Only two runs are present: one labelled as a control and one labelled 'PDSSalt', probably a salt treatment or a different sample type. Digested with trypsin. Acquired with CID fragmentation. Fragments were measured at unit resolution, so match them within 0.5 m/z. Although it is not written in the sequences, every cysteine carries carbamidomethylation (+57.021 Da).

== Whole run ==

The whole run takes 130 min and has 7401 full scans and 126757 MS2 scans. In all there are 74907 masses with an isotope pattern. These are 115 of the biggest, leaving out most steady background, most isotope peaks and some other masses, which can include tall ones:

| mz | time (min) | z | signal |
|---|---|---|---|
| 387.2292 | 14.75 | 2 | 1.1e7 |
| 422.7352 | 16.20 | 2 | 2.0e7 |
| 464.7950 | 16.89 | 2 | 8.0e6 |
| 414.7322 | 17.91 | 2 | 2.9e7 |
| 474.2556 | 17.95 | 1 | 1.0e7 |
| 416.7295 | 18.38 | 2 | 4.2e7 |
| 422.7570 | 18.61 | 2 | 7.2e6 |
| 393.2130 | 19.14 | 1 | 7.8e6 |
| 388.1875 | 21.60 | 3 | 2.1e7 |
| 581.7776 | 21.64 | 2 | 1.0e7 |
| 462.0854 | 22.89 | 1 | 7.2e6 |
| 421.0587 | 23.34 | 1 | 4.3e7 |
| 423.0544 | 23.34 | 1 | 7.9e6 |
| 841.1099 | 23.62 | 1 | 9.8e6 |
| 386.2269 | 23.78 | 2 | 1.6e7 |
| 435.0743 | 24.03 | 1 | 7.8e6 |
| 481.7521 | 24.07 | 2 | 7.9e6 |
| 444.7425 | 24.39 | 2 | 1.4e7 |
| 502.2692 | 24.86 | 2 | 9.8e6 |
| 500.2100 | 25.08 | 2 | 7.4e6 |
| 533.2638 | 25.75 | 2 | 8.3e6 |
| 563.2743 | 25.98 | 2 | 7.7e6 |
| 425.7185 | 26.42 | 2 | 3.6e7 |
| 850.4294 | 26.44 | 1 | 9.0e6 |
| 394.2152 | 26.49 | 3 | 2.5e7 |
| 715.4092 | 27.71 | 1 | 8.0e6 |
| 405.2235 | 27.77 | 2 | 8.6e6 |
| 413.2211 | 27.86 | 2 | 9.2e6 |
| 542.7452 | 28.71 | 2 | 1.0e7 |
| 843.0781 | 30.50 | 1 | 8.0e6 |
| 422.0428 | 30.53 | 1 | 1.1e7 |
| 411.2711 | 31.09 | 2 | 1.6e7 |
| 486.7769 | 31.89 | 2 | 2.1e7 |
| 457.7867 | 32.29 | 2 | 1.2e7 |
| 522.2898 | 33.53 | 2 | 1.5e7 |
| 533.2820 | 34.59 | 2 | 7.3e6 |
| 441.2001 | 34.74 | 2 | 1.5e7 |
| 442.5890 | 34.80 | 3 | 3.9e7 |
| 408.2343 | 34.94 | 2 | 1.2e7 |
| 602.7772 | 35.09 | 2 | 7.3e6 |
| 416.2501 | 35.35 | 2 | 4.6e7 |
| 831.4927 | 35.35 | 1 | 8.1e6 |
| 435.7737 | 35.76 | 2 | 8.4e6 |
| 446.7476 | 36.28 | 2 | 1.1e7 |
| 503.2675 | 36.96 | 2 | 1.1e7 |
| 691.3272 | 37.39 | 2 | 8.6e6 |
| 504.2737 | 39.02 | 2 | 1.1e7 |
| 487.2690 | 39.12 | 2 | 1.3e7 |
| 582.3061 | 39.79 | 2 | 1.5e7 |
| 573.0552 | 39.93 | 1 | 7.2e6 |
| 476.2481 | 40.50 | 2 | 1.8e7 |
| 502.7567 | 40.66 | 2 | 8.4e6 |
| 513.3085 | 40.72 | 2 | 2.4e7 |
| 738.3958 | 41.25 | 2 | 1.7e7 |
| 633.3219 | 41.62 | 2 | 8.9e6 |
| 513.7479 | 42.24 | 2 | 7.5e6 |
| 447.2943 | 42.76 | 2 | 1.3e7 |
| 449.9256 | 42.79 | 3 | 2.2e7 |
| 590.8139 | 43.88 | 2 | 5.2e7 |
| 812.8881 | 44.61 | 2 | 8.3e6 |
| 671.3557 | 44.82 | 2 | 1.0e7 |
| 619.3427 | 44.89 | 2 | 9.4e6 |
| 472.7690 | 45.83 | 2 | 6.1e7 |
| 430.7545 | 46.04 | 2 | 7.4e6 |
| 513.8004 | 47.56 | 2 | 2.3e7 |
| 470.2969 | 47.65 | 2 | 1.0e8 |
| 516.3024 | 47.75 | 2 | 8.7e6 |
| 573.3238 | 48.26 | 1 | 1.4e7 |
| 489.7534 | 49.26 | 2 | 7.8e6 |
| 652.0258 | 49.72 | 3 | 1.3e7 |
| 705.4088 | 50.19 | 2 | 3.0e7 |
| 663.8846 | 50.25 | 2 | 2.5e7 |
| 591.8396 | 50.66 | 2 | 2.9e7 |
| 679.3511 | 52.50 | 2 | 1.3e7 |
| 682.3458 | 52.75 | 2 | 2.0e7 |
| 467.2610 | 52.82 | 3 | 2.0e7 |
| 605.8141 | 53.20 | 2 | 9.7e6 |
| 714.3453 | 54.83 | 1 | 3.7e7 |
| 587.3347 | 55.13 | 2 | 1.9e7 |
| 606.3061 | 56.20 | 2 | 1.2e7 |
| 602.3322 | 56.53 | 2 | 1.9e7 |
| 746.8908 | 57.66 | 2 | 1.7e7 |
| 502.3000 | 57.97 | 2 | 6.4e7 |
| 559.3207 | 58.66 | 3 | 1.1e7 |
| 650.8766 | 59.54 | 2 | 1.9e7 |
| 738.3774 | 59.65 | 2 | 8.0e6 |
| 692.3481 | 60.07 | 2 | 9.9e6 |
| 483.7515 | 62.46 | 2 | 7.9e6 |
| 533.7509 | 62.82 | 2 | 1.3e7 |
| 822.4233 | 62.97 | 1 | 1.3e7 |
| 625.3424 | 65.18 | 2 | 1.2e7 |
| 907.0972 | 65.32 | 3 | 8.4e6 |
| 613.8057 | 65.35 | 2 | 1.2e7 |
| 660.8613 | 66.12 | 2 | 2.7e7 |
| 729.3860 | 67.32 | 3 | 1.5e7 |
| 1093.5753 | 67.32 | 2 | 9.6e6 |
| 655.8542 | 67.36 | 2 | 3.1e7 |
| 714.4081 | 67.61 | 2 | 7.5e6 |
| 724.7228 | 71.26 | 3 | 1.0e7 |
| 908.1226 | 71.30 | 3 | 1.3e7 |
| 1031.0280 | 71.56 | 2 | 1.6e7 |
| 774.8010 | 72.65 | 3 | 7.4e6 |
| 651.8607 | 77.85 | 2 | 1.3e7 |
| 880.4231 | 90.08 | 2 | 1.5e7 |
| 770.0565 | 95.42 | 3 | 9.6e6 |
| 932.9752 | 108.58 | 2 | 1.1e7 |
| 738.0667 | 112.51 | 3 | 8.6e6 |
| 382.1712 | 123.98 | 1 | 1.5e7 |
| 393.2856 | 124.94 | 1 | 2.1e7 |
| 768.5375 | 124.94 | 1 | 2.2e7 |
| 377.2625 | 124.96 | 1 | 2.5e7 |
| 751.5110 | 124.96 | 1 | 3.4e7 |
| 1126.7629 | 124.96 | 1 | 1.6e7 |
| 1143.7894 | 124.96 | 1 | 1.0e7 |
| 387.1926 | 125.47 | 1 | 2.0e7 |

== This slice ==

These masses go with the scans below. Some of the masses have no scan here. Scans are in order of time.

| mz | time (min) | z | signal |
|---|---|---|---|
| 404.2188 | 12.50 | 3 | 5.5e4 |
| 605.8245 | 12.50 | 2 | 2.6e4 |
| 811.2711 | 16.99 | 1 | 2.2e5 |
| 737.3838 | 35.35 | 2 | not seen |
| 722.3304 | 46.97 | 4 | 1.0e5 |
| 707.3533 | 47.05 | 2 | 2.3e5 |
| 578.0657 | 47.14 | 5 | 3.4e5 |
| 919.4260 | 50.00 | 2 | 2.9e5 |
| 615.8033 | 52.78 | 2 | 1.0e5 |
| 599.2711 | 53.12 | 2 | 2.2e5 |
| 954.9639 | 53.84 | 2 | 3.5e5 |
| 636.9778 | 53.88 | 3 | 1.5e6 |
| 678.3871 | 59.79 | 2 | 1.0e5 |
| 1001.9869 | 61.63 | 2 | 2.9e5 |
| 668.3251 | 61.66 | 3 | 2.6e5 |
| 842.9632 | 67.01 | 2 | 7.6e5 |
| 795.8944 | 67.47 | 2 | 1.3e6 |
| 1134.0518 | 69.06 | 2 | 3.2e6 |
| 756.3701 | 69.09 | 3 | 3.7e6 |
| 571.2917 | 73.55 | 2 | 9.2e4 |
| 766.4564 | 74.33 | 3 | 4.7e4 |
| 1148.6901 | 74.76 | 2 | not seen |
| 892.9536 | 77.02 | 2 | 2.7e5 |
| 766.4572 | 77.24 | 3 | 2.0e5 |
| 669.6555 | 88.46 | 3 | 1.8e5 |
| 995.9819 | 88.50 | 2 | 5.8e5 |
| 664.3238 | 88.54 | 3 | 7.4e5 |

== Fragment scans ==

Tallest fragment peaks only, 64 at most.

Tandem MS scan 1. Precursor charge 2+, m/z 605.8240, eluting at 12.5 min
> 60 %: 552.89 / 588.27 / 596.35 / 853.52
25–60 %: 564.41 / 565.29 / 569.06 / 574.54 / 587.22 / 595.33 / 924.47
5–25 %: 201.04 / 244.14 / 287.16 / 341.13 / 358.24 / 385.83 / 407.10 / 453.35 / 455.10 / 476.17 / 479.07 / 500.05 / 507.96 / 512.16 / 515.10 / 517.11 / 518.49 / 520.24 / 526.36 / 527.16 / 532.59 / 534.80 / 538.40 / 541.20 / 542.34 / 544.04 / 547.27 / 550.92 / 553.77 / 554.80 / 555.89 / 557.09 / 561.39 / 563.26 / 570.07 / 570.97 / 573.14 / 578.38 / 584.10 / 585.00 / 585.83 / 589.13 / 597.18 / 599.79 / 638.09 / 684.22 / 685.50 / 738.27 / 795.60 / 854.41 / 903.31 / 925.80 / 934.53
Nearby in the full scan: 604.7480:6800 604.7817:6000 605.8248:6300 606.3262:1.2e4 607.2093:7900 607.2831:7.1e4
Shortlist:
1) TGQAPAPDTKPK (high)
Peaks accounted for: y2 244.14, b3 287.16, b4-NH3 341.13, b4 358.24, b5 455.10, b6 526.36, y5 588.27, y5 M+1 589.13, prec-H2O^2 596.35, y6 685.50, b8 738.27, y8 853.52, y8 M+1 854.41, y9 924.47

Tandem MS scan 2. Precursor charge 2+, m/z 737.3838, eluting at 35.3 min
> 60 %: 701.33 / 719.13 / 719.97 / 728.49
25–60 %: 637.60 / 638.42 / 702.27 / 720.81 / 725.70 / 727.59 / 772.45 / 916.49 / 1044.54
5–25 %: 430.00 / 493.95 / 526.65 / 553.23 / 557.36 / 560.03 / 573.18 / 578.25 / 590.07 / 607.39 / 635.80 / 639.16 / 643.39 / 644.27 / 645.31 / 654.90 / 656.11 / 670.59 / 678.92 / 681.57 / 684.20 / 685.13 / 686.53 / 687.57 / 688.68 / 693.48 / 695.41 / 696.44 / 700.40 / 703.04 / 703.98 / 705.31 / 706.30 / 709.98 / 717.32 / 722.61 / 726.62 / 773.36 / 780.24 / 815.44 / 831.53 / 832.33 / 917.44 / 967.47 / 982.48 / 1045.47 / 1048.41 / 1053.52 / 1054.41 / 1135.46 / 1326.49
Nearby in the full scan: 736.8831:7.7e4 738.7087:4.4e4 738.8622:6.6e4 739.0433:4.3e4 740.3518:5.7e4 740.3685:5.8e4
Shortlist:
1) LSDIQSQPESQLK picked at isotope +1 (low)
Peaks accounted for: b5 557.36, y6 701.33, y6 M+1 702.27, prec-H2O^2 727.59, b7 772.45, b7 M+1 773.36, y8 916.49, y8 M+1 917.44, y9 1044.54, y9 M+1 1045.47, b12 1326.49

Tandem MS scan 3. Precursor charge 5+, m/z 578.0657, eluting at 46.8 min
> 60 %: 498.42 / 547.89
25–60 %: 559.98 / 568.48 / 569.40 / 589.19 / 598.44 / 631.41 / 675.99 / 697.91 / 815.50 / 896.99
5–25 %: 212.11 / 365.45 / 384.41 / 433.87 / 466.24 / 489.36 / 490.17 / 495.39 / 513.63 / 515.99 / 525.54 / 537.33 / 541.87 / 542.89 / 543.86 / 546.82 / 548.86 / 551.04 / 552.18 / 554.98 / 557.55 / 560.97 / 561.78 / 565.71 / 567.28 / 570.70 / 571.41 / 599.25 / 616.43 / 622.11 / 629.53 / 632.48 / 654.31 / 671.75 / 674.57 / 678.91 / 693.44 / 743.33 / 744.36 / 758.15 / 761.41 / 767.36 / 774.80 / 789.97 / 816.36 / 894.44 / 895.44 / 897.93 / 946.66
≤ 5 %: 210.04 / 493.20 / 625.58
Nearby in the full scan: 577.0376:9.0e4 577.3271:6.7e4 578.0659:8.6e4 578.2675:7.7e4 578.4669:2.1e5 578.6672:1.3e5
Shortlist:
1) VSSDGTGAHHGWYCNYVEVTVTGPHR (fairly high)
Peaks accounted for: y7^2 384.41, y8^2 433.87, y4 466.24, y9^2 498.42, y10^2 547.89, y5 567.28, b16^3 598.44, y11^2 629.53, b17^3 631.41, y7 767.36, b15^2 815.50, b16^2 896.99, b17^2 946.66

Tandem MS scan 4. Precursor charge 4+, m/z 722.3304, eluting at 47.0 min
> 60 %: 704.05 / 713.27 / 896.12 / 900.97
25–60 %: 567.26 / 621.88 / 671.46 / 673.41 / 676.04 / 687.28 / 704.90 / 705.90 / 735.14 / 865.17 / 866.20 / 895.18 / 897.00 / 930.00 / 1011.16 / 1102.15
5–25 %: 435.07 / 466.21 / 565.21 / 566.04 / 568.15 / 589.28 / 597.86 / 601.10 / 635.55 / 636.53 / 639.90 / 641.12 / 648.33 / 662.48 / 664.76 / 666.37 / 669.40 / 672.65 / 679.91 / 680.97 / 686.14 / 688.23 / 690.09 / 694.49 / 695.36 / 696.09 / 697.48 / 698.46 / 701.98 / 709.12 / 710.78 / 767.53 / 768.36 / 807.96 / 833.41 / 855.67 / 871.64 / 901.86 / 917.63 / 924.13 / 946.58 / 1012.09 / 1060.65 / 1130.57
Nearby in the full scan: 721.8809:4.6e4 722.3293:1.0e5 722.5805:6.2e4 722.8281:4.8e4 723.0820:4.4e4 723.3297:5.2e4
The same neutral mass as scan 3, at another charge and at about the same time. The peaks in common include that scan's b17^2, y4, y5 and y7.
Shortlist:
1) VSSDGTGAHHGWYCNYVEVTVTGPHR (high)
Peaks accounted for: y4 466.21, y5 567.26, y5 M+1 568.15, y6-H2O 648.33, y6 666.37, y7 767.53, y24^3 900.97, y25^3 930.00, b17^2 946.58, b18^2 1011.16, b19^2 1060.65, b20-H2O^2 1102.15

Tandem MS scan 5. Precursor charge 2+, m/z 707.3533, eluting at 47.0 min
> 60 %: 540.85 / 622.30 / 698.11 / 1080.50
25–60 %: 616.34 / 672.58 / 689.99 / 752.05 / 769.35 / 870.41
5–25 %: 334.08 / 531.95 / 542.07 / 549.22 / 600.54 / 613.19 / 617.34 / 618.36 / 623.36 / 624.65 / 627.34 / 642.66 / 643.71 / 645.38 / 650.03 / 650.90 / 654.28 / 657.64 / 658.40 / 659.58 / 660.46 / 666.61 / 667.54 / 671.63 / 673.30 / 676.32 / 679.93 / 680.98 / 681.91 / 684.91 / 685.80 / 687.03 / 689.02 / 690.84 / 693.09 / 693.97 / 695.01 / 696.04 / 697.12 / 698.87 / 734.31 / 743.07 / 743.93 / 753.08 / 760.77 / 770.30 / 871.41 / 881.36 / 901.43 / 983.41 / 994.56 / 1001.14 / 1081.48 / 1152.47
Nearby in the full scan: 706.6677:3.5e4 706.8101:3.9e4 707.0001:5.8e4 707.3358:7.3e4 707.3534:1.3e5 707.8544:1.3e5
Shortlist:
1) IGYPITGYGTESR (high)
Peaks accounted for: b3 334.08, y10^2 540.85, y5 549.22, y11^2 622.30, b6-H2O 627.34, b6 645.38, prec-H2O^2 698.11, y7 769.35, y7 M+1 770.30, y8 870.41, y8 M+1 871.41, y9 983.41, y10 1080.50, y10 M+1 1081.48, b11 1152.47

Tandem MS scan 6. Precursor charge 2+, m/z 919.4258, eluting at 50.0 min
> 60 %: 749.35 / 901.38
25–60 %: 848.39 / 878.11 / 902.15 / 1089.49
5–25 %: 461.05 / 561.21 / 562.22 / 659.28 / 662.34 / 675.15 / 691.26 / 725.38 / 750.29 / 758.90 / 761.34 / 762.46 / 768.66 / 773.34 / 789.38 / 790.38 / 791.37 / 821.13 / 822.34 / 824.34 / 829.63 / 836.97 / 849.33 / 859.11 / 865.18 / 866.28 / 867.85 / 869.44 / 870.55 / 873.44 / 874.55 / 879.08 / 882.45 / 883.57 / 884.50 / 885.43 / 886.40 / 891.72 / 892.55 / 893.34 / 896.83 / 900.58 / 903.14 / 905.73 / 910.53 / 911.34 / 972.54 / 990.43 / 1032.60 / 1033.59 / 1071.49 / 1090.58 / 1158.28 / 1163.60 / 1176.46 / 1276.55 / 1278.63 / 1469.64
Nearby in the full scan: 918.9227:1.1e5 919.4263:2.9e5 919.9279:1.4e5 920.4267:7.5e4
Shortlist:
1) LEESTDMLAVSTEQER (fairly high)
Peaks accounted for: y4 561.21, y5 662.34, b6 675.15, y6 749.35, y6 M+1 750.29, y14-H2O^2 or b7-NH3 789.38, y7 848.39, y7 M+1 849.33, b8-H2O 901.38, prec-H2O^2 910.53, b9-H2O 972.54, b9 990.43, y9 1032.60, y9 M+1 1033.59, b10-H2O 1071.49, b10 1089.49, b10 M+1 1090.58, y10 1163.60, b11 1176.46, y11 1278.63

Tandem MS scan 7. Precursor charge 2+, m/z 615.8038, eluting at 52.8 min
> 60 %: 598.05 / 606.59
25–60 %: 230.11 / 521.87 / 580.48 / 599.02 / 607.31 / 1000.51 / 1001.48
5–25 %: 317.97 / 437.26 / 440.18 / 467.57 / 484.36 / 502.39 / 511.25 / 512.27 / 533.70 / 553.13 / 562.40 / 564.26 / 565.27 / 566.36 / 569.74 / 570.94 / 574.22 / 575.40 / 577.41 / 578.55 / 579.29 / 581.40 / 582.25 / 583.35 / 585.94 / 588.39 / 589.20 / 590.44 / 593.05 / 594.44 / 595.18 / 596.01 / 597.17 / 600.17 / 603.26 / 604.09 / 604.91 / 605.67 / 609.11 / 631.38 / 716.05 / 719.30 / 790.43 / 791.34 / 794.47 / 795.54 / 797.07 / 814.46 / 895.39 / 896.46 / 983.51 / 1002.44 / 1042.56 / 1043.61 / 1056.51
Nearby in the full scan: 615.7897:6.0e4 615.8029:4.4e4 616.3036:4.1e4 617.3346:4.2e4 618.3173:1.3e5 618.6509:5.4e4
Shortlist:
1) STFTYDELVR (high)
Peaks accounted for: b4 437.26, y8^2 521.87, prec-H2O^2 606.59, y5 631.38, y6 794.47, y6 M+1 795.54, y7 895.39, y7 M+1 896.46, y8 1042.56, y8 M+1 1043.61, b9 1056.51

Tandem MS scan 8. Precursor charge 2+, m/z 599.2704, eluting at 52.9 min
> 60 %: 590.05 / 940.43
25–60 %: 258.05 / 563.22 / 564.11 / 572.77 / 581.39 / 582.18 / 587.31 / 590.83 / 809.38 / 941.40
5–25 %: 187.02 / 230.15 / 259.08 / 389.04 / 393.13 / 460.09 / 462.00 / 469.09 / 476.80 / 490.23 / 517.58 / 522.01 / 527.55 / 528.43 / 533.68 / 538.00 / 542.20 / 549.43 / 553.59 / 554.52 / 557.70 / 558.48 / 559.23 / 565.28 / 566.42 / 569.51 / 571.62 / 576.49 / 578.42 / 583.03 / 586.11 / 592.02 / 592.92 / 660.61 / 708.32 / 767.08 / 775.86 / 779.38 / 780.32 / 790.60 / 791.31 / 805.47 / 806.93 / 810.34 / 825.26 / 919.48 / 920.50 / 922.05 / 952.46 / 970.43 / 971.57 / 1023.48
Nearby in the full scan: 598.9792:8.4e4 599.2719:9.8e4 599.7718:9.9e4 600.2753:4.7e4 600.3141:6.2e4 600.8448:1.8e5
Shortlist:
1) AWMTDAEFAR (high)
Peaks accounted for: a2 230.15, b2 258.05, b3 389.04, y3 393.13, b4 490.23, y4 522.01, y9^2 564.11, b5-H2O 587.31, prec-H2O^2 590.05, y6 708.32, y7-H2O 791.31, y7 809.38, y7 M+1 810.34, y8 940.43, y8 M+1 941.40, b8 952.46, b9 1023.48

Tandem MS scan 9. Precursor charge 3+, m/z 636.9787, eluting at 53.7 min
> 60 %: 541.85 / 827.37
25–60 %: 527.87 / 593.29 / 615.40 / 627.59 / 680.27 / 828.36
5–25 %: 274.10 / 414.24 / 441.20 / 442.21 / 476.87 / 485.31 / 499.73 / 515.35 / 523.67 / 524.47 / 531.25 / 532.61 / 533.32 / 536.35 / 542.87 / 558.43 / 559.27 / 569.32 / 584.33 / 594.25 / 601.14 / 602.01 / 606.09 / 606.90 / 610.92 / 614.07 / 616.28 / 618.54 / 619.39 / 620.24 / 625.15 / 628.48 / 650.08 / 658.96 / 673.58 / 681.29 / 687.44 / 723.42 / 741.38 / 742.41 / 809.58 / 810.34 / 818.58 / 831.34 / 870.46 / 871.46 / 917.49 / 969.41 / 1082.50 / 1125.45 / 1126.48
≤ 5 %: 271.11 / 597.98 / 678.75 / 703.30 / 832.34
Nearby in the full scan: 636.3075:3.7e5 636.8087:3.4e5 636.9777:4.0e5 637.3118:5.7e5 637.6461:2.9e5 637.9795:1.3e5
Shortlist:
1) SSQLHSSQNIFSGFDVR (high)
Peaks accounted for: y2 274.10, y7^2 414.24, b9^2 485.31, y9^2 527.87, y4 536.35, b10^2 541.85, y5 593.29, y5 M+1 594.25, b11^2 615.40, b12-H2O^2 650.08, b12^2 658.96, y6 680.27, y6 M+1 681.29, b13^2 687.44, b15-H2O^2 809.58, b15^2 818.58, y7 827.37, y7 M+1 828.36, b9 969.41, b10 1082.50

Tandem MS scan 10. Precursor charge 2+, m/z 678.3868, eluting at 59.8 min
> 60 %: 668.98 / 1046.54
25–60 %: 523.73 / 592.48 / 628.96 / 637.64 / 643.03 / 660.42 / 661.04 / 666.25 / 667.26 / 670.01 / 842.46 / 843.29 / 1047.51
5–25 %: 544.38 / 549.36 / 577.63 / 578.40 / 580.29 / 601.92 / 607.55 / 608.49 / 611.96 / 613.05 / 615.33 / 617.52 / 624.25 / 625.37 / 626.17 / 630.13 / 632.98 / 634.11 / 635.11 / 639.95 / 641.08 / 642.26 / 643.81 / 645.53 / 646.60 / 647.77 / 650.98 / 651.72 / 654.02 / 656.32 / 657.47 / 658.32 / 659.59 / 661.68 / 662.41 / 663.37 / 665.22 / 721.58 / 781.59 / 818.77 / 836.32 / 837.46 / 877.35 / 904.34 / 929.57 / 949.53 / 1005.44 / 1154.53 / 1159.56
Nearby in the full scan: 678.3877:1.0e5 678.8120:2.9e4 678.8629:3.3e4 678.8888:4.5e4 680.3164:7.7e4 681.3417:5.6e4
Shortlist:
1) VPIPSSLINPYR (high)
Peaks accounted for: y4 549.36, y11^2 628.96, y5 662.41, y5 M+1 663.37, prec-H2O^2 668.98, y8 949.53, y9 1046.54, y9 M+1 1047.51, y10 1159.56

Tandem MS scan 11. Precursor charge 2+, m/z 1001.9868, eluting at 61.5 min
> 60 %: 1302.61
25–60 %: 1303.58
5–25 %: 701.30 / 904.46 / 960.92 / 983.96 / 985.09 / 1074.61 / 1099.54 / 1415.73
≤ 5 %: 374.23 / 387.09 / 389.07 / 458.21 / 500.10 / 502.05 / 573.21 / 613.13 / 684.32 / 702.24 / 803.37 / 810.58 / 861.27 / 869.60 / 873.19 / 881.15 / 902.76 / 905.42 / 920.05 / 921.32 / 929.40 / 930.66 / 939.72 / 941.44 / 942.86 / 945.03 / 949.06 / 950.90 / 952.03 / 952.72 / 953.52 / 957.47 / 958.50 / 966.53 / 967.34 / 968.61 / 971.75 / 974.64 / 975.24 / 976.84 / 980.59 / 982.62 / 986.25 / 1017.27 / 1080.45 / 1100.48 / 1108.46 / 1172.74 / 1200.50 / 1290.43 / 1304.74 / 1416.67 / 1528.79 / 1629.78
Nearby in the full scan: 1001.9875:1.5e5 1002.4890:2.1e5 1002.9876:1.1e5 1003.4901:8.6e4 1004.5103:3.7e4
Shortlist:
1) AQDCLLPMGITSENVAQR (high)
Peaks accounted for: y3 374.23, b4-NH3 458.21, b6-NH3 684.32, b6 701.30, b6 M+1 702.24, y7 803.37, y8 904.46, y8 M+1 905.42, b8 929.40, y17^2 966.53, y10 1074.61, b10 1099.54, b10 M+1 1100.48, b11 1200.50, y12 1302.61, y12 M+1 1303.58, y13 1415.73, b13 1416.67, y14 1528.79, b15 1629.78

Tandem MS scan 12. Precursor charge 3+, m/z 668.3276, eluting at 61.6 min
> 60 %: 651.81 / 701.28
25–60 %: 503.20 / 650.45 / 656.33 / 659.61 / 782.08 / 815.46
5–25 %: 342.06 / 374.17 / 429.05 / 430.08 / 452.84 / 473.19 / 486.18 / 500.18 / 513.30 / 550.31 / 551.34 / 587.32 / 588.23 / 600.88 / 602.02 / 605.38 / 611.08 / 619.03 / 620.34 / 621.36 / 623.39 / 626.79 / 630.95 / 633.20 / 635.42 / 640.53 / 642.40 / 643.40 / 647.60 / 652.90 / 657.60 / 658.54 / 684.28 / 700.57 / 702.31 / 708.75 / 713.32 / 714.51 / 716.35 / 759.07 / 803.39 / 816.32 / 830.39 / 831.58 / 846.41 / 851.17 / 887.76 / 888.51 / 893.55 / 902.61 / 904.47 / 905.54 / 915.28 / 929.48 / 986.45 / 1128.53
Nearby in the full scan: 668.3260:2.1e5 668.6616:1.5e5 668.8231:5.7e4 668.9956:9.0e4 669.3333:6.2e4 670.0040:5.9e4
The same neutral mass as scan 11, in a different charge state and at about the same time. The peaks in common include scan 11's b6, b8, y3, y7 and y8.
Shortlist:
1) AQDCLLPMGITSENVAQR (high)
Peaks accounted for: y3 374.17, y8^2 452.84, y4 473.19, b10^2 550.31, y5 587.32, b11^2 600.88, b12-H2O^2 635.42, y12^2 651.81, b6-NH3 684.28, b6 701.28, b6 M+1 702.31, b13^2 or y13^2 708.75, y6 716.35, y7 803.39, b15^2 815.46, b16^2 851.17, y16^2 902.61, y8 904.47, y8 M+1 905.54, b8 929.48, b9 986.45

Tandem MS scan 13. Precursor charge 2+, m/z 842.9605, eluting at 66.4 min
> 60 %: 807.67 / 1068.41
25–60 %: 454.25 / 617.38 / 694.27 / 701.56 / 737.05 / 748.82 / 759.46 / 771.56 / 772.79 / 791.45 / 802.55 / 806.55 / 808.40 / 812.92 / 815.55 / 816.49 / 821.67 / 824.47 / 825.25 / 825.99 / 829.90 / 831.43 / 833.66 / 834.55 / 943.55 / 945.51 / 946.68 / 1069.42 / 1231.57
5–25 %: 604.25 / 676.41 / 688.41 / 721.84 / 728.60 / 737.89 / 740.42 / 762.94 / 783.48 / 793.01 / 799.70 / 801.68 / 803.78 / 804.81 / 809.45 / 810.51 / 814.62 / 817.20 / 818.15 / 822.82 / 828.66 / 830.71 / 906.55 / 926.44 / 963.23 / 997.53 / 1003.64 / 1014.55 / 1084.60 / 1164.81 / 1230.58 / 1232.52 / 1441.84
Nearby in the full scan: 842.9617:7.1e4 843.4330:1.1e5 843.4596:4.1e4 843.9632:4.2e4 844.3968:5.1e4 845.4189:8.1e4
Shortlist:
1) VIELGEVDAAAYPLPK (high)
Peaks accounted for: y4 454.25, y5 617.38, y6 688.41, y14^2 737.05, b7 740.42, y7 759.46, prec-H2O^2 833.66, b9 926.44, y9 945.51, y9 M+1 946.68, b10 997.53, b11 1068.41, b11 M+1 1069.42, y12 1230.58, b12 1231.57, b12 M+1 1232.52, b14 1441.84

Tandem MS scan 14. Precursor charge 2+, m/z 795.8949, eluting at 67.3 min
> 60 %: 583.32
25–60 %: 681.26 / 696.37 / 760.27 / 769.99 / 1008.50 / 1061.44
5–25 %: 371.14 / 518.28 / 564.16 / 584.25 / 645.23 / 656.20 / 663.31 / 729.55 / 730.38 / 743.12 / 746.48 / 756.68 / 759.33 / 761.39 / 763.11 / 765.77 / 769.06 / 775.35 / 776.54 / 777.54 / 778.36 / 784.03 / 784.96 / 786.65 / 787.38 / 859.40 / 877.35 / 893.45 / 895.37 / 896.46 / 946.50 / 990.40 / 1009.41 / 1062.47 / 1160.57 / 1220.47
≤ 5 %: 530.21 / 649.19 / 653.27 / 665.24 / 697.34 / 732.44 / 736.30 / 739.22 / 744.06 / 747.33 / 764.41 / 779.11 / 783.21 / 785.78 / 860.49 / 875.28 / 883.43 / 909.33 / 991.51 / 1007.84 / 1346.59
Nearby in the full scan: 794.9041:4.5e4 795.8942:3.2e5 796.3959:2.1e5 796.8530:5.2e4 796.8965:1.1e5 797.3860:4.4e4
Shortlist:
1) LMDAVDSYIPDPVR (high)
Peaks accounted for: y3 371.14, b5 530.21, y5 583.32, y5 M+1 584.25, b6 645.23, y6 696.37, y6 M+1 697.34, b7 732.44, prec-H2O^2 786.65, y7 859.40, y7 M+1 860.49, b8-H2O 877.35, b8 895.37, b8 M+1 896.46, y8 946.50, b9-H2O 990.40, b9-H2O M+1 991.51, b9 1008.50, b9 M+1 1009.41, y9 1061.44, y9 M+1 1062.47, y10 1160.57, b11 1220.47, y12 1346.59

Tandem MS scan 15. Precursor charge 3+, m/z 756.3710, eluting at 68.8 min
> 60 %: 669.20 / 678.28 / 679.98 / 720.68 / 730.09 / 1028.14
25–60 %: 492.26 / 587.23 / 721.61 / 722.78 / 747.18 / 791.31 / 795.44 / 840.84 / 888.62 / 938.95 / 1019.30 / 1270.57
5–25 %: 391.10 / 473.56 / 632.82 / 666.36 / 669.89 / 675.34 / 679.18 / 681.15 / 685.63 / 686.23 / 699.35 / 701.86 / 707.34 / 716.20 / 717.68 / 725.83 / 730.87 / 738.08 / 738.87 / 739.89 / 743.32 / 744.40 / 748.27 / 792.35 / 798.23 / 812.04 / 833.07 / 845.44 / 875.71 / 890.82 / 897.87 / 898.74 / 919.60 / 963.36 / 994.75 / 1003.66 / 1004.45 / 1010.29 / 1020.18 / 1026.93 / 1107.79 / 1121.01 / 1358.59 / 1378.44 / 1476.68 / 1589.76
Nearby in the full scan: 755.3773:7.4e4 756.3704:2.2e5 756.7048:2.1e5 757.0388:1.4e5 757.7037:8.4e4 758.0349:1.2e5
Shortlist:
1) LVPYNPAYQDESVLWTESR (high)
Peaks accounted for: y3 391.10, y4 492.26, b5 587.23, b6-H2O or y11-H2O^2 666.36, y11^2 675.34, y5 678.28, y5 M+1 679.18, b13-H2O^2 730.09, b13^2 738.87, y6 791.31, b14^2 795.44, y14^2 840.84, b15^2 888.62, y15^2 897.87, b16^2 938.95, b17^2 1003.66, y17^2 1028.14, b13 1476.68, b14 1589.76

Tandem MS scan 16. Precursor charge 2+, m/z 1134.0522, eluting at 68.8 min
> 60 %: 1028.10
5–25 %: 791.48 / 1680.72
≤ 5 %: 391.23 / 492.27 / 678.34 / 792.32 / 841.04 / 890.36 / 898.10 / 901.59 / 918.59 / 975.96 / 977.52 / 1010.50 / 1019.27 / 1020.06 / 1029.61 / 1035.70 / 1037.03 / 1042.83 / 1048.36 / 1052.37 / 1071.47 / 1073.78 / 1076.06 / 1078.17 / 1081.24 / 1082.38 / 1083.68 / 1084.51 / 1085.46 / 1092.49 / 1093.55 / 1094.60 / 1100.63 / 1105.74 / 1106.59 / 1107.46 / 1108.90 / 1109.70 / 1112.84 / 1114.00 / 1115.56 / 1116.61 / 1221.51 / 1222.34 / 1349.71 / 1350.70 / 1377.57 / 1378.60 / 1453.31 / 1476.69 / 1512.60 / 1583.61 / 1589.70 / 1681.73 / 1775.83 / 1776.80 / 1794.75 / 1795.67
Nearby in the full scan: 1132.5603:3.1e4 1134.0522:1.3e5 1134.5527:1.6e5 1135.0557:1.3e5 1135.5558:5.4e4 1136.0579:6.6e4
Same neutral mass as scan 15, at another charge and at about the same time. Recurring here: scan 15's b13, b14, y4, y5, y6, y15^2 and y17^2.
Shortlist:
1) LVPYNPAYQDESVLWTESR (high)
Peaks accounted for: y4 492.27, y5 678.34, y6 791.48, y6 M+1 792.32, y15^2 898.10, b8 918.59, y17^2 1028.10, b9-NH3 1029.61, y9 1106.59, y9 M+1 1107.46, y10 1221.51, y10 M+1 1222.34, b13 1476.69, y12 1512.60, b14 1589.70, y14 1680.72, y14 M+1 1681.73, b15 1775.83, y15 1794.75, y15 M+1 1795.67

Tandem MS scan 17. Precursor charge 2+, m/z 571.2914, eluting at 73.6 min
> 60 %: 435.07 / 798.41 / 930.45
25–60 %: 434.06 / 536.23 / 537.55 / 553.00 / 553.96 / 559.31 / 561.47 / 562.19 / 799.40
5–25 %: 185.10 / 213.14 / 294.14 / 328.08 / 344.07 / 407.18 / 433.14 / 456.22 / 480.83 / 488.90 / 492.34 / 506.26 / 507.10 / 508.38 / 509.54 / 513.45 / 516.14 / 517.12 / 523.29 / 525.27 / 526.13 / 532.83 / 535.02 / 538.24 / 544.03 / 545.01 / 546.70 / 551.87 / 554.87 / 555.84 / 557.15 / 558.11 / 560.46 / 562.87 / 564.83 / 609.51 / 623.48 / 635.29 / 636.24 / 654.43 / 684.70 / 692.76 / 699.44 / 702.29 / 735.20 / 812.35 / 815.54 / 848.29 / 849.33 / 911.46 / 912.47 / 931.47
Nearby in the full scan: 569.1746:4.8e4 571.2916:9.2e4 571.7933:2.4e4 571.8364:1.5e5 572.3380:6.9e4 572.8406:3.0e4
Shortlist:
1) DDIYEVIFK (high)
Peaks accounted for: y2 294.14, b3 344.07, y3 407.18, y7^2 456.22, y4 506.26, b4 507.10, prec-H2O^2 562.19, y5 635.29, b6 735.20, y6 798.41, y6 M+1 799.40, b7 848.29, b7 M+1 849.33, y7 911.46, y7 M+1 912.47

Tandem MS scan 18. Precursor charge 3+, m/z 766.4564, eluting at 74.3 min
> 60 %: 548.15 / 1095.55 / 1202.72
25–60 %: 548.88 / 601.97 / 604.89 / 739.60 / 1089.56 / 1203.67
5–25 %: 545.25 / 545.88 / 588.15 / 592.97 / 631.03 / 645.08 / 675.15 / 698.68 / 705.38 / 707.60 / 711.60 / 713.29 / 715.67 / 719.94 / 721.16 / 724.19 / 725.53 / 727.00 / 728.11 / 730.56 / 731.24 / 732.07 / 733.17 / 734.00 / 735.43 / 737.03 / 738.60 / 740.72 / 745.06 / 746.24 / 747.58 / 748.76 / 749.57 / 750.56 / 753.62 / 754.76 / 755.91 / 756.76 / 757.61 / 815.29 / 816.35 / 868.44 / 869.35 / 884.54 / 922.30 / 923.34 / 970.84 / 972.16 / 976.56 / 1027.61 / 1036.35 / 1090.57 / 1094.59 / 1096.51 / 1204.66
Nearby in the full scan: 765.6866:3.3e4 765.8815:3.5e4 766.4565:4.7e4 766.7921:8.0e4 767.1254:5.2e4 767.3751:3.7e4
Shortlist:
1) LLAGVTIAHGGVIPNIN[Deamidated]SVLLPK (medium)
2) LLAGVTIAHGGVIPN[Deamidated]INSVLLPK (very low)
Too few site-determining ions to place the modification firmly.
Peaks accounted for, taking the likeliest candidate: b12^2 545.25, b13-H2O^2 592.97, b13^2 601.97, y11^2 604.89, b15^2 707.60, y14^2 711.60, b8 739.60, b8 M+1 740.72, y16^2 815.29, y8 884.54, y19^2 972.16, y21^2 1036.35, b12 1089.56, b12 M+1 1090.57, y10 1095.55, y10 M+1 1096.51, b13 1202.72, b13 M+1 1203.67

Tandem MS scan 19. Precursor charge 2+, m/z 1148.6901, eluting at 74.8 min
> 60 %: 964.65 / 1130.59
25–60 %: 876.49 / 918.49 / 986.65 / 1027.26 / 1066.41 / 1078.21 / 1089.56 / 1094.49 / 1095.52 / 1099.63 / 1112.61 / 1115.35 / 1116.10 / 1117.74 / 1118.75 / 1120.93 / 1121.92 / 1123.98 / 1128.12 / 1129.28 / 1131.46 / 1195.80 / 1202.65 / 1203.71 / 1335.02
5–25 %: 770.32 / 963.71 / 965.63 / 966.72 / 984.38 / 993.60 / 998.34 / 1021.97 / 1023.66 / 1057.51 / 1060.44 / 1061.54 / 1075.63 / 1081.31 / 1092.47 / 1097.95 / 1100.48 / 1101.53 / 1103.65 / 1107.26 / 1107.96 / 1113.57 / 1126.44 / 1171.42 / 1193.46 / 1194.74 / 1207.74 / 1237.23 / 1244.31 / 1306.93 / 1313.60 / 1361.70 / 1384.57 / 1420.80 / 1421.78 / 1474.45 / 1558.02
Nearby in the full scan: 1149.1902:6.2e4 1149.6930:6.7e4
Shortlist:
1) LLAGVTIAHGGVIPNINSVLLPK (fairly high)
Peaks accounted for: y7 770.32, b9 876.49, b12 1089.56, y10 1094.49, y10 M+1 1095.52, b13 1202.65, b13 M+1 1203.71, y11 1207.74, y12 1306.93, y14 1420.80, y14 M+1 1421.78, y15 1558.02

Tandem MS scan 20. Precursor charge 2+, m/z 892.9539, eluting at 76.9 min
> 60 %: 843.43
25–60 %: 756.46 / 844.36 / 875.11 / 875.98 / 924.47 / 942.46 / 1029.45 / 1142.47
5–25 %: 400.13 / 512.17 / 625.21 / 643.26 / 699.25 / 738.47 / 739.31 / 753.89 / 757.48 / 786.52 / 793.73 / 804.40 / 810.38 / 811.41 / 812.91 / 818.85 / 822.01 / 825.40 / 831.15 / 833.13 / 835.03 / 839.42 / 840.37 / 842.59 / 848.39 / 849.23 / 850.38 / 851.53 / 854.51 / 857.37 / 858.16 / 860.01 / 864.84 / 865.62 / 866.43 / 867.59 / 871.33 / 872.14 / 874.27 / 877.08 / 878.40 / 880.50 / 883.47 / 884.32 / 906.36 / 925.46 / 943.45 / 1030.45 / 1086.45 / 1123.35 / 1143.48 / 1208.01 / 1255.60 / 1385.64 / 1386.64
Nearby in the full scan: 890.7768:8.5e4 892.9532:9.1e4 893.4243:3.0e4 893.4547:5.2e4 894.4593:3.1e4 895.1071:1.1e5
Shortlist:
1) SVDDLILSVGSGGGGAPAAAA (fairly high)
Peaks accounted for: y5 400.13, b5-H2O 512.17, b6-H2O or y9-NH3 625.21, b6 643.26, y10 699.25, b7 756.46, b7 M+1 757.48, b8-H2O 825.40, b8 or y12 843.43, b9-H2O 924.47, b9-H2O M+1 925.46, y13 or b9 942.46, y14 1029.45, y14 M+1 1030.45, b11 1086.45, y15 1142.47, y16 1255.60, b16 1385.64, b16 M+1 1386.64

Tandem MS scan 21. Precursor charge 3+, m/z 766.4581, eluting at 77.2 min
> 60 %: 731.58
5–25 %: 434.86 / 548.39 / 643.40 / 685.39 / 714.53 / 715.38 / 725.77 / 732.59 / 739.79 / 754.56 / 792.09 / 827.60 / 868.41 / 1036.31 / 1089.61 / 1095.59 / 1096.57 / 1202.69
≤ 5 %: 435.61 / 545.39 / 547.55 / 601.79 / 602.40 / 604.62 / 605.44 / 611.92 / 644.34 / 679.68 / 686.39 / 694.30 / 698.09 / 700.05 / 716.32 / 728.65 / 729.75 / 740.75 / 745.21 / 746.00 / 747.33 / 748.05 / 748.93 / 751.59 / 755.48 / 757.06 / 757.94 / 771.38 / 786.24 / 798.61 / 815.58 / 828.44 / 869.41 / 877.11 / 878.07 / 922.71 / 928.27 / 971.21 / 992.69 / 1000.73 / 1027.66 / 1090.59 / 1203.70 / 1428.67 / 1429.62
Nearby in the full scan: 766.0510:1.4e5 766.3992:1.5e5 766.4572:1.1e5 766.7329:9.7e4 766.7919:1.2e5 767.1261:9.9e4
Shortlist:
1) LLAGVTIAHGGVIPNIN[Deamidated]SVLLPK (medium)
2) LLAGVTIAHGGVIPN[Deamidated]INSVLLPK (very low)
Too few site-determining ions to place the modification firmly.
Peaks accounted for, taking the likeliest candidate: b12^2 545.39, y10^2 548.39, b13^2 601.79, y21-H2O^3 or y21-NH3^3 685.39, y18^2 922.71, b20^2 971.21, y21^2 1036.31, b12 1089.61, b12 M+1 1090.59, y10 1095.59, y10 M+1 1096.57, b13 1202.69, b13 M+1 1203.70

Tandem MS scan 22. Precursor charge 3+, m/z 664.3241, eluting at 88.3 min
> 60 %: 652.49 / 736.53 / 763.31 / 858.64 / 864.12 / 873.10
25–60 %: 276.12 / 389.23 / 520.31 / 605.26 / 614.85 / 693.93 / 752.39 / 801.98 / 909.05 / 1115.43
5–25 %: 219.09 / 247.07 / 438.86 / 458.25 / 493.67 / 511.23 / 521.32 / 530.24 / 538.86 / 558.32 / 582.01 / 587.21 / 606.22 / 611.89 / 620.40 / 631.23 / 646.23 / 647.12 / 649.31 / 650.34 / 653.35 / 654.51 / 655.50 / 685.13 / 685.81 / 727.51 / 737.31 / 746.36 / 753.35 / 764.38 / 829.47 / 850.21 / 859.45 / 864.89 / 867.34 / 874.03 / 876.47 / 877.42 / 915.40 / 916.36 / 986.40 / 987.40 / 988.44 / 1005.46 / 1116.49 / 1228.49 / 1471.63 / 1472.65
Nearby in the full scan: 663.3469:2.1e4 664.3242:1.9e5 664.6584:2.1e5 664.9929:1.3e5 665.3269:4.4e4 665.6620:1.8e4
Shortlist:
1) FVSDGVFYAELNEMLTR (high)
Peaks accounted for: a2 219.09, b2 247.07, y2 276.12, y3 389.23, y7^2 438.86, b8^2 458.25, b9^2 493.67, y4 520.31, y4 M+1 521.32, y9^2 538.86, b10^2 558.32, b6-H2O 587.21, b6 605.26, b6 M+1 606.22, b11^2 614.85, y10^2 620.40, y5-H2O 631.23, y5 649.31, y5 M+1 650.34, y11^2 693.93, b13-H2O^2 727.51, b13^2 736.53, y6-NH3 746.36, b7 752.39, b7 M+1 753.35, y6 763.31, y6 M+1 764.38, b14^2 801.98, y14^2 829.47, b15^2 858.64, y15^2 873.10, y7 876.47, y7 M+1 877.42, b16^2 909.05, b8 915.40, b8 M+1 916.36, b9 986.40, y8 1005.46, b10 1115.43, b10 M+1 1116.49, b11 1228.49, b13 1471.63, b13 M+1 1472.65

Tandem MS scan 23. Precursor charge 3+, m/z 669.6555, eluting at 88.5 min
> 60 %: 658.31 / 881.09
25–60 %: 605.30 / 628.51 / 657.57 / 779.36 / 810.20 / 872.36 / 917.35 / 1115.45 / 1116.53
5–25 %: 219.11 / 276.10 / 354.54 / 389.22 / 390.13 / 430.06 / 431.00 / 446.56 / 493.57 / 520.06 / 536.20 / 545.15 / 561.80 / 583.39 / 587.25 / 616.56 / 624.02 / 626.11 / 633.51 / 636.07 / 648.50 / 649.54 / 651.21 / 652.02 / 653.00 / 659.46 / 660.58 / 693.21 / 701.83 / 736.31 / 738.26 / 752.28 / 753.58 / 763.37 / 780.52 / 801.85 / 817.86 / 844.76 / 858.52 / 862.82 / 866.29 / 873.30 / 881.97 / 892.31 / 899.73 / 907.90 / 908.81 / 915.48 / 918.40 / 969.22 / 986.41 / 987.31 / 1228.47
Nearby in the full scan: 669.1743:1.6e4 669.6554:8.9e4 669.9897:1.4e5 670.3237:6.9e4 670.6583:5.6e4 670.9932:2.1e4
Compared with scan 22, the neutral mass is about 15.99 Da heavier. Recurring here: scan 22's b8, b9, b9^2, b10, b11, b13^2, y2 and y3. Shifted by that mass, divided by the ion's charge: that scan's b15^2 to 866.29, b16^2 to 917.35, y4 to 536.20, y6 to 779.36, y7 to 892.31.
Shortlist:
1) FVSDGVFYAELNEM[Oxidation]LTR (high)
Peaks accounted for: a2 219.11, y2 276.10, y3 389.22, y6^2 390.13, b9^2 493.57, y4 536.20, b6-H2O 587.25, b6 605.30, y10^2 628.51, y11^2 701.83, b13^2 736.31, b7 752.28, y6 779.36, y6 M+1 780.52, b15^2 866.29, y15-H2O^2 or y15-NH3^2 872.36, y15^2 881.09, y7 892.31, b16-H2O^2 907.90, b8 915.48, b16^2 917.35, b9 986.41, b9 M+1 987.31, b10 1115.45, b10 M+1 1116.53, b11 1228.47

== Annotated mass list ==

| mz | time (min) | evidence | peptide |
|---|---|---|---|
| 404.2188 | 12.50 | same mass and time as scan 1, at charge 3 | TGQAPAPDTKPK |
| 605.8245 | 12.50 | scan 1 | TGQAPAPDTKPK |
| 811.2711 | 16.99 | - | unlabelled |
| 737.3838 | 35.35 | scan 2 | LSDIQSQPESQLK picked at isotope +1 (uncertain) |
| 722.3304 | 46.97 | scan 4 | VSSDGTGAHHGWYCNYVEVTVTGPHR |
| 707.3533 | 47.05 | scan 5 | IGYPITGYGTESR |
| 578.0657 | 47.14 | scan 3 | VSSDGTGAHHGWYCNYVEVTVTGPHR |
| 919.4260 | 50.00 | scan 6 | LEESTDMLAVSTEQER |
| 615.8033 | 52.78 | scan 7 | STFTYDELVR |
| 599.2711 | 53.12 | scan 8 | AWMTDAEFAR |
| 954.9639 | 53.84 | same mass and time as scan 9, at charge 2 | SSQLHSSQNIFSGFDVR |
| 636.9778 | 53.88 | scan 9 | SSQLHSSQNIFSGFDVR |
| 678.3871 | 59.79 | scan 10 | VPIPSSLINPYR |
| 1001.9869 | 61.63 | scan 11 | AQDCLLPMGITSENVAQR |
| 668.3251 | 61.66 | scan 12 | AQDCLLPMGITSENVAQR |
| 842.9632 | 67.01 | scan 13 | VIELGEVDAAAYPLPK |
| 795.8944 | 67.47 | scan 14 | LMDAVDSYIPDPVR |
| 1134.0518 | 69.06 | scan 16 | LVPYNPAYQDESVLWTESR |
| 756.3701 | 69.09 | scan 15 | LVPYNPAYQDESVLWTESR |
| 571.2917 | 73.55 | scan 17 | DDIYEVIFK |
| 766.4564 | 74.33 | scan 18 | LLAGVTIAHGGVIPNIN[Deamidated]SVLLPK (site uncertain) |
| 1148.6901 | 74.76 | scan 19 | LLAGVTIAHGGVIPNINSVLLPK |
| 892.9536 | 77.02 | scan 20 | SVDDLILSVGSGGGGAPAAAA |
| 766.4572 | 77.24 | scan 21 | LLAGVTIAHGGVIPNIN[Deamidated]SVLLPK (uncertain) |
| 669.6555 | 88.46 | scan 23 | FVSDGVFYAELNEM[Oxidation]LTR |
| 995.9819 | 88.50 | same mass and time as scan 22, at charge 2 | FVSDGVFYAELNEMLTR |
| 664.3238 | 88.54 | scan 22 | FVSDGVFYAELNEMLTR |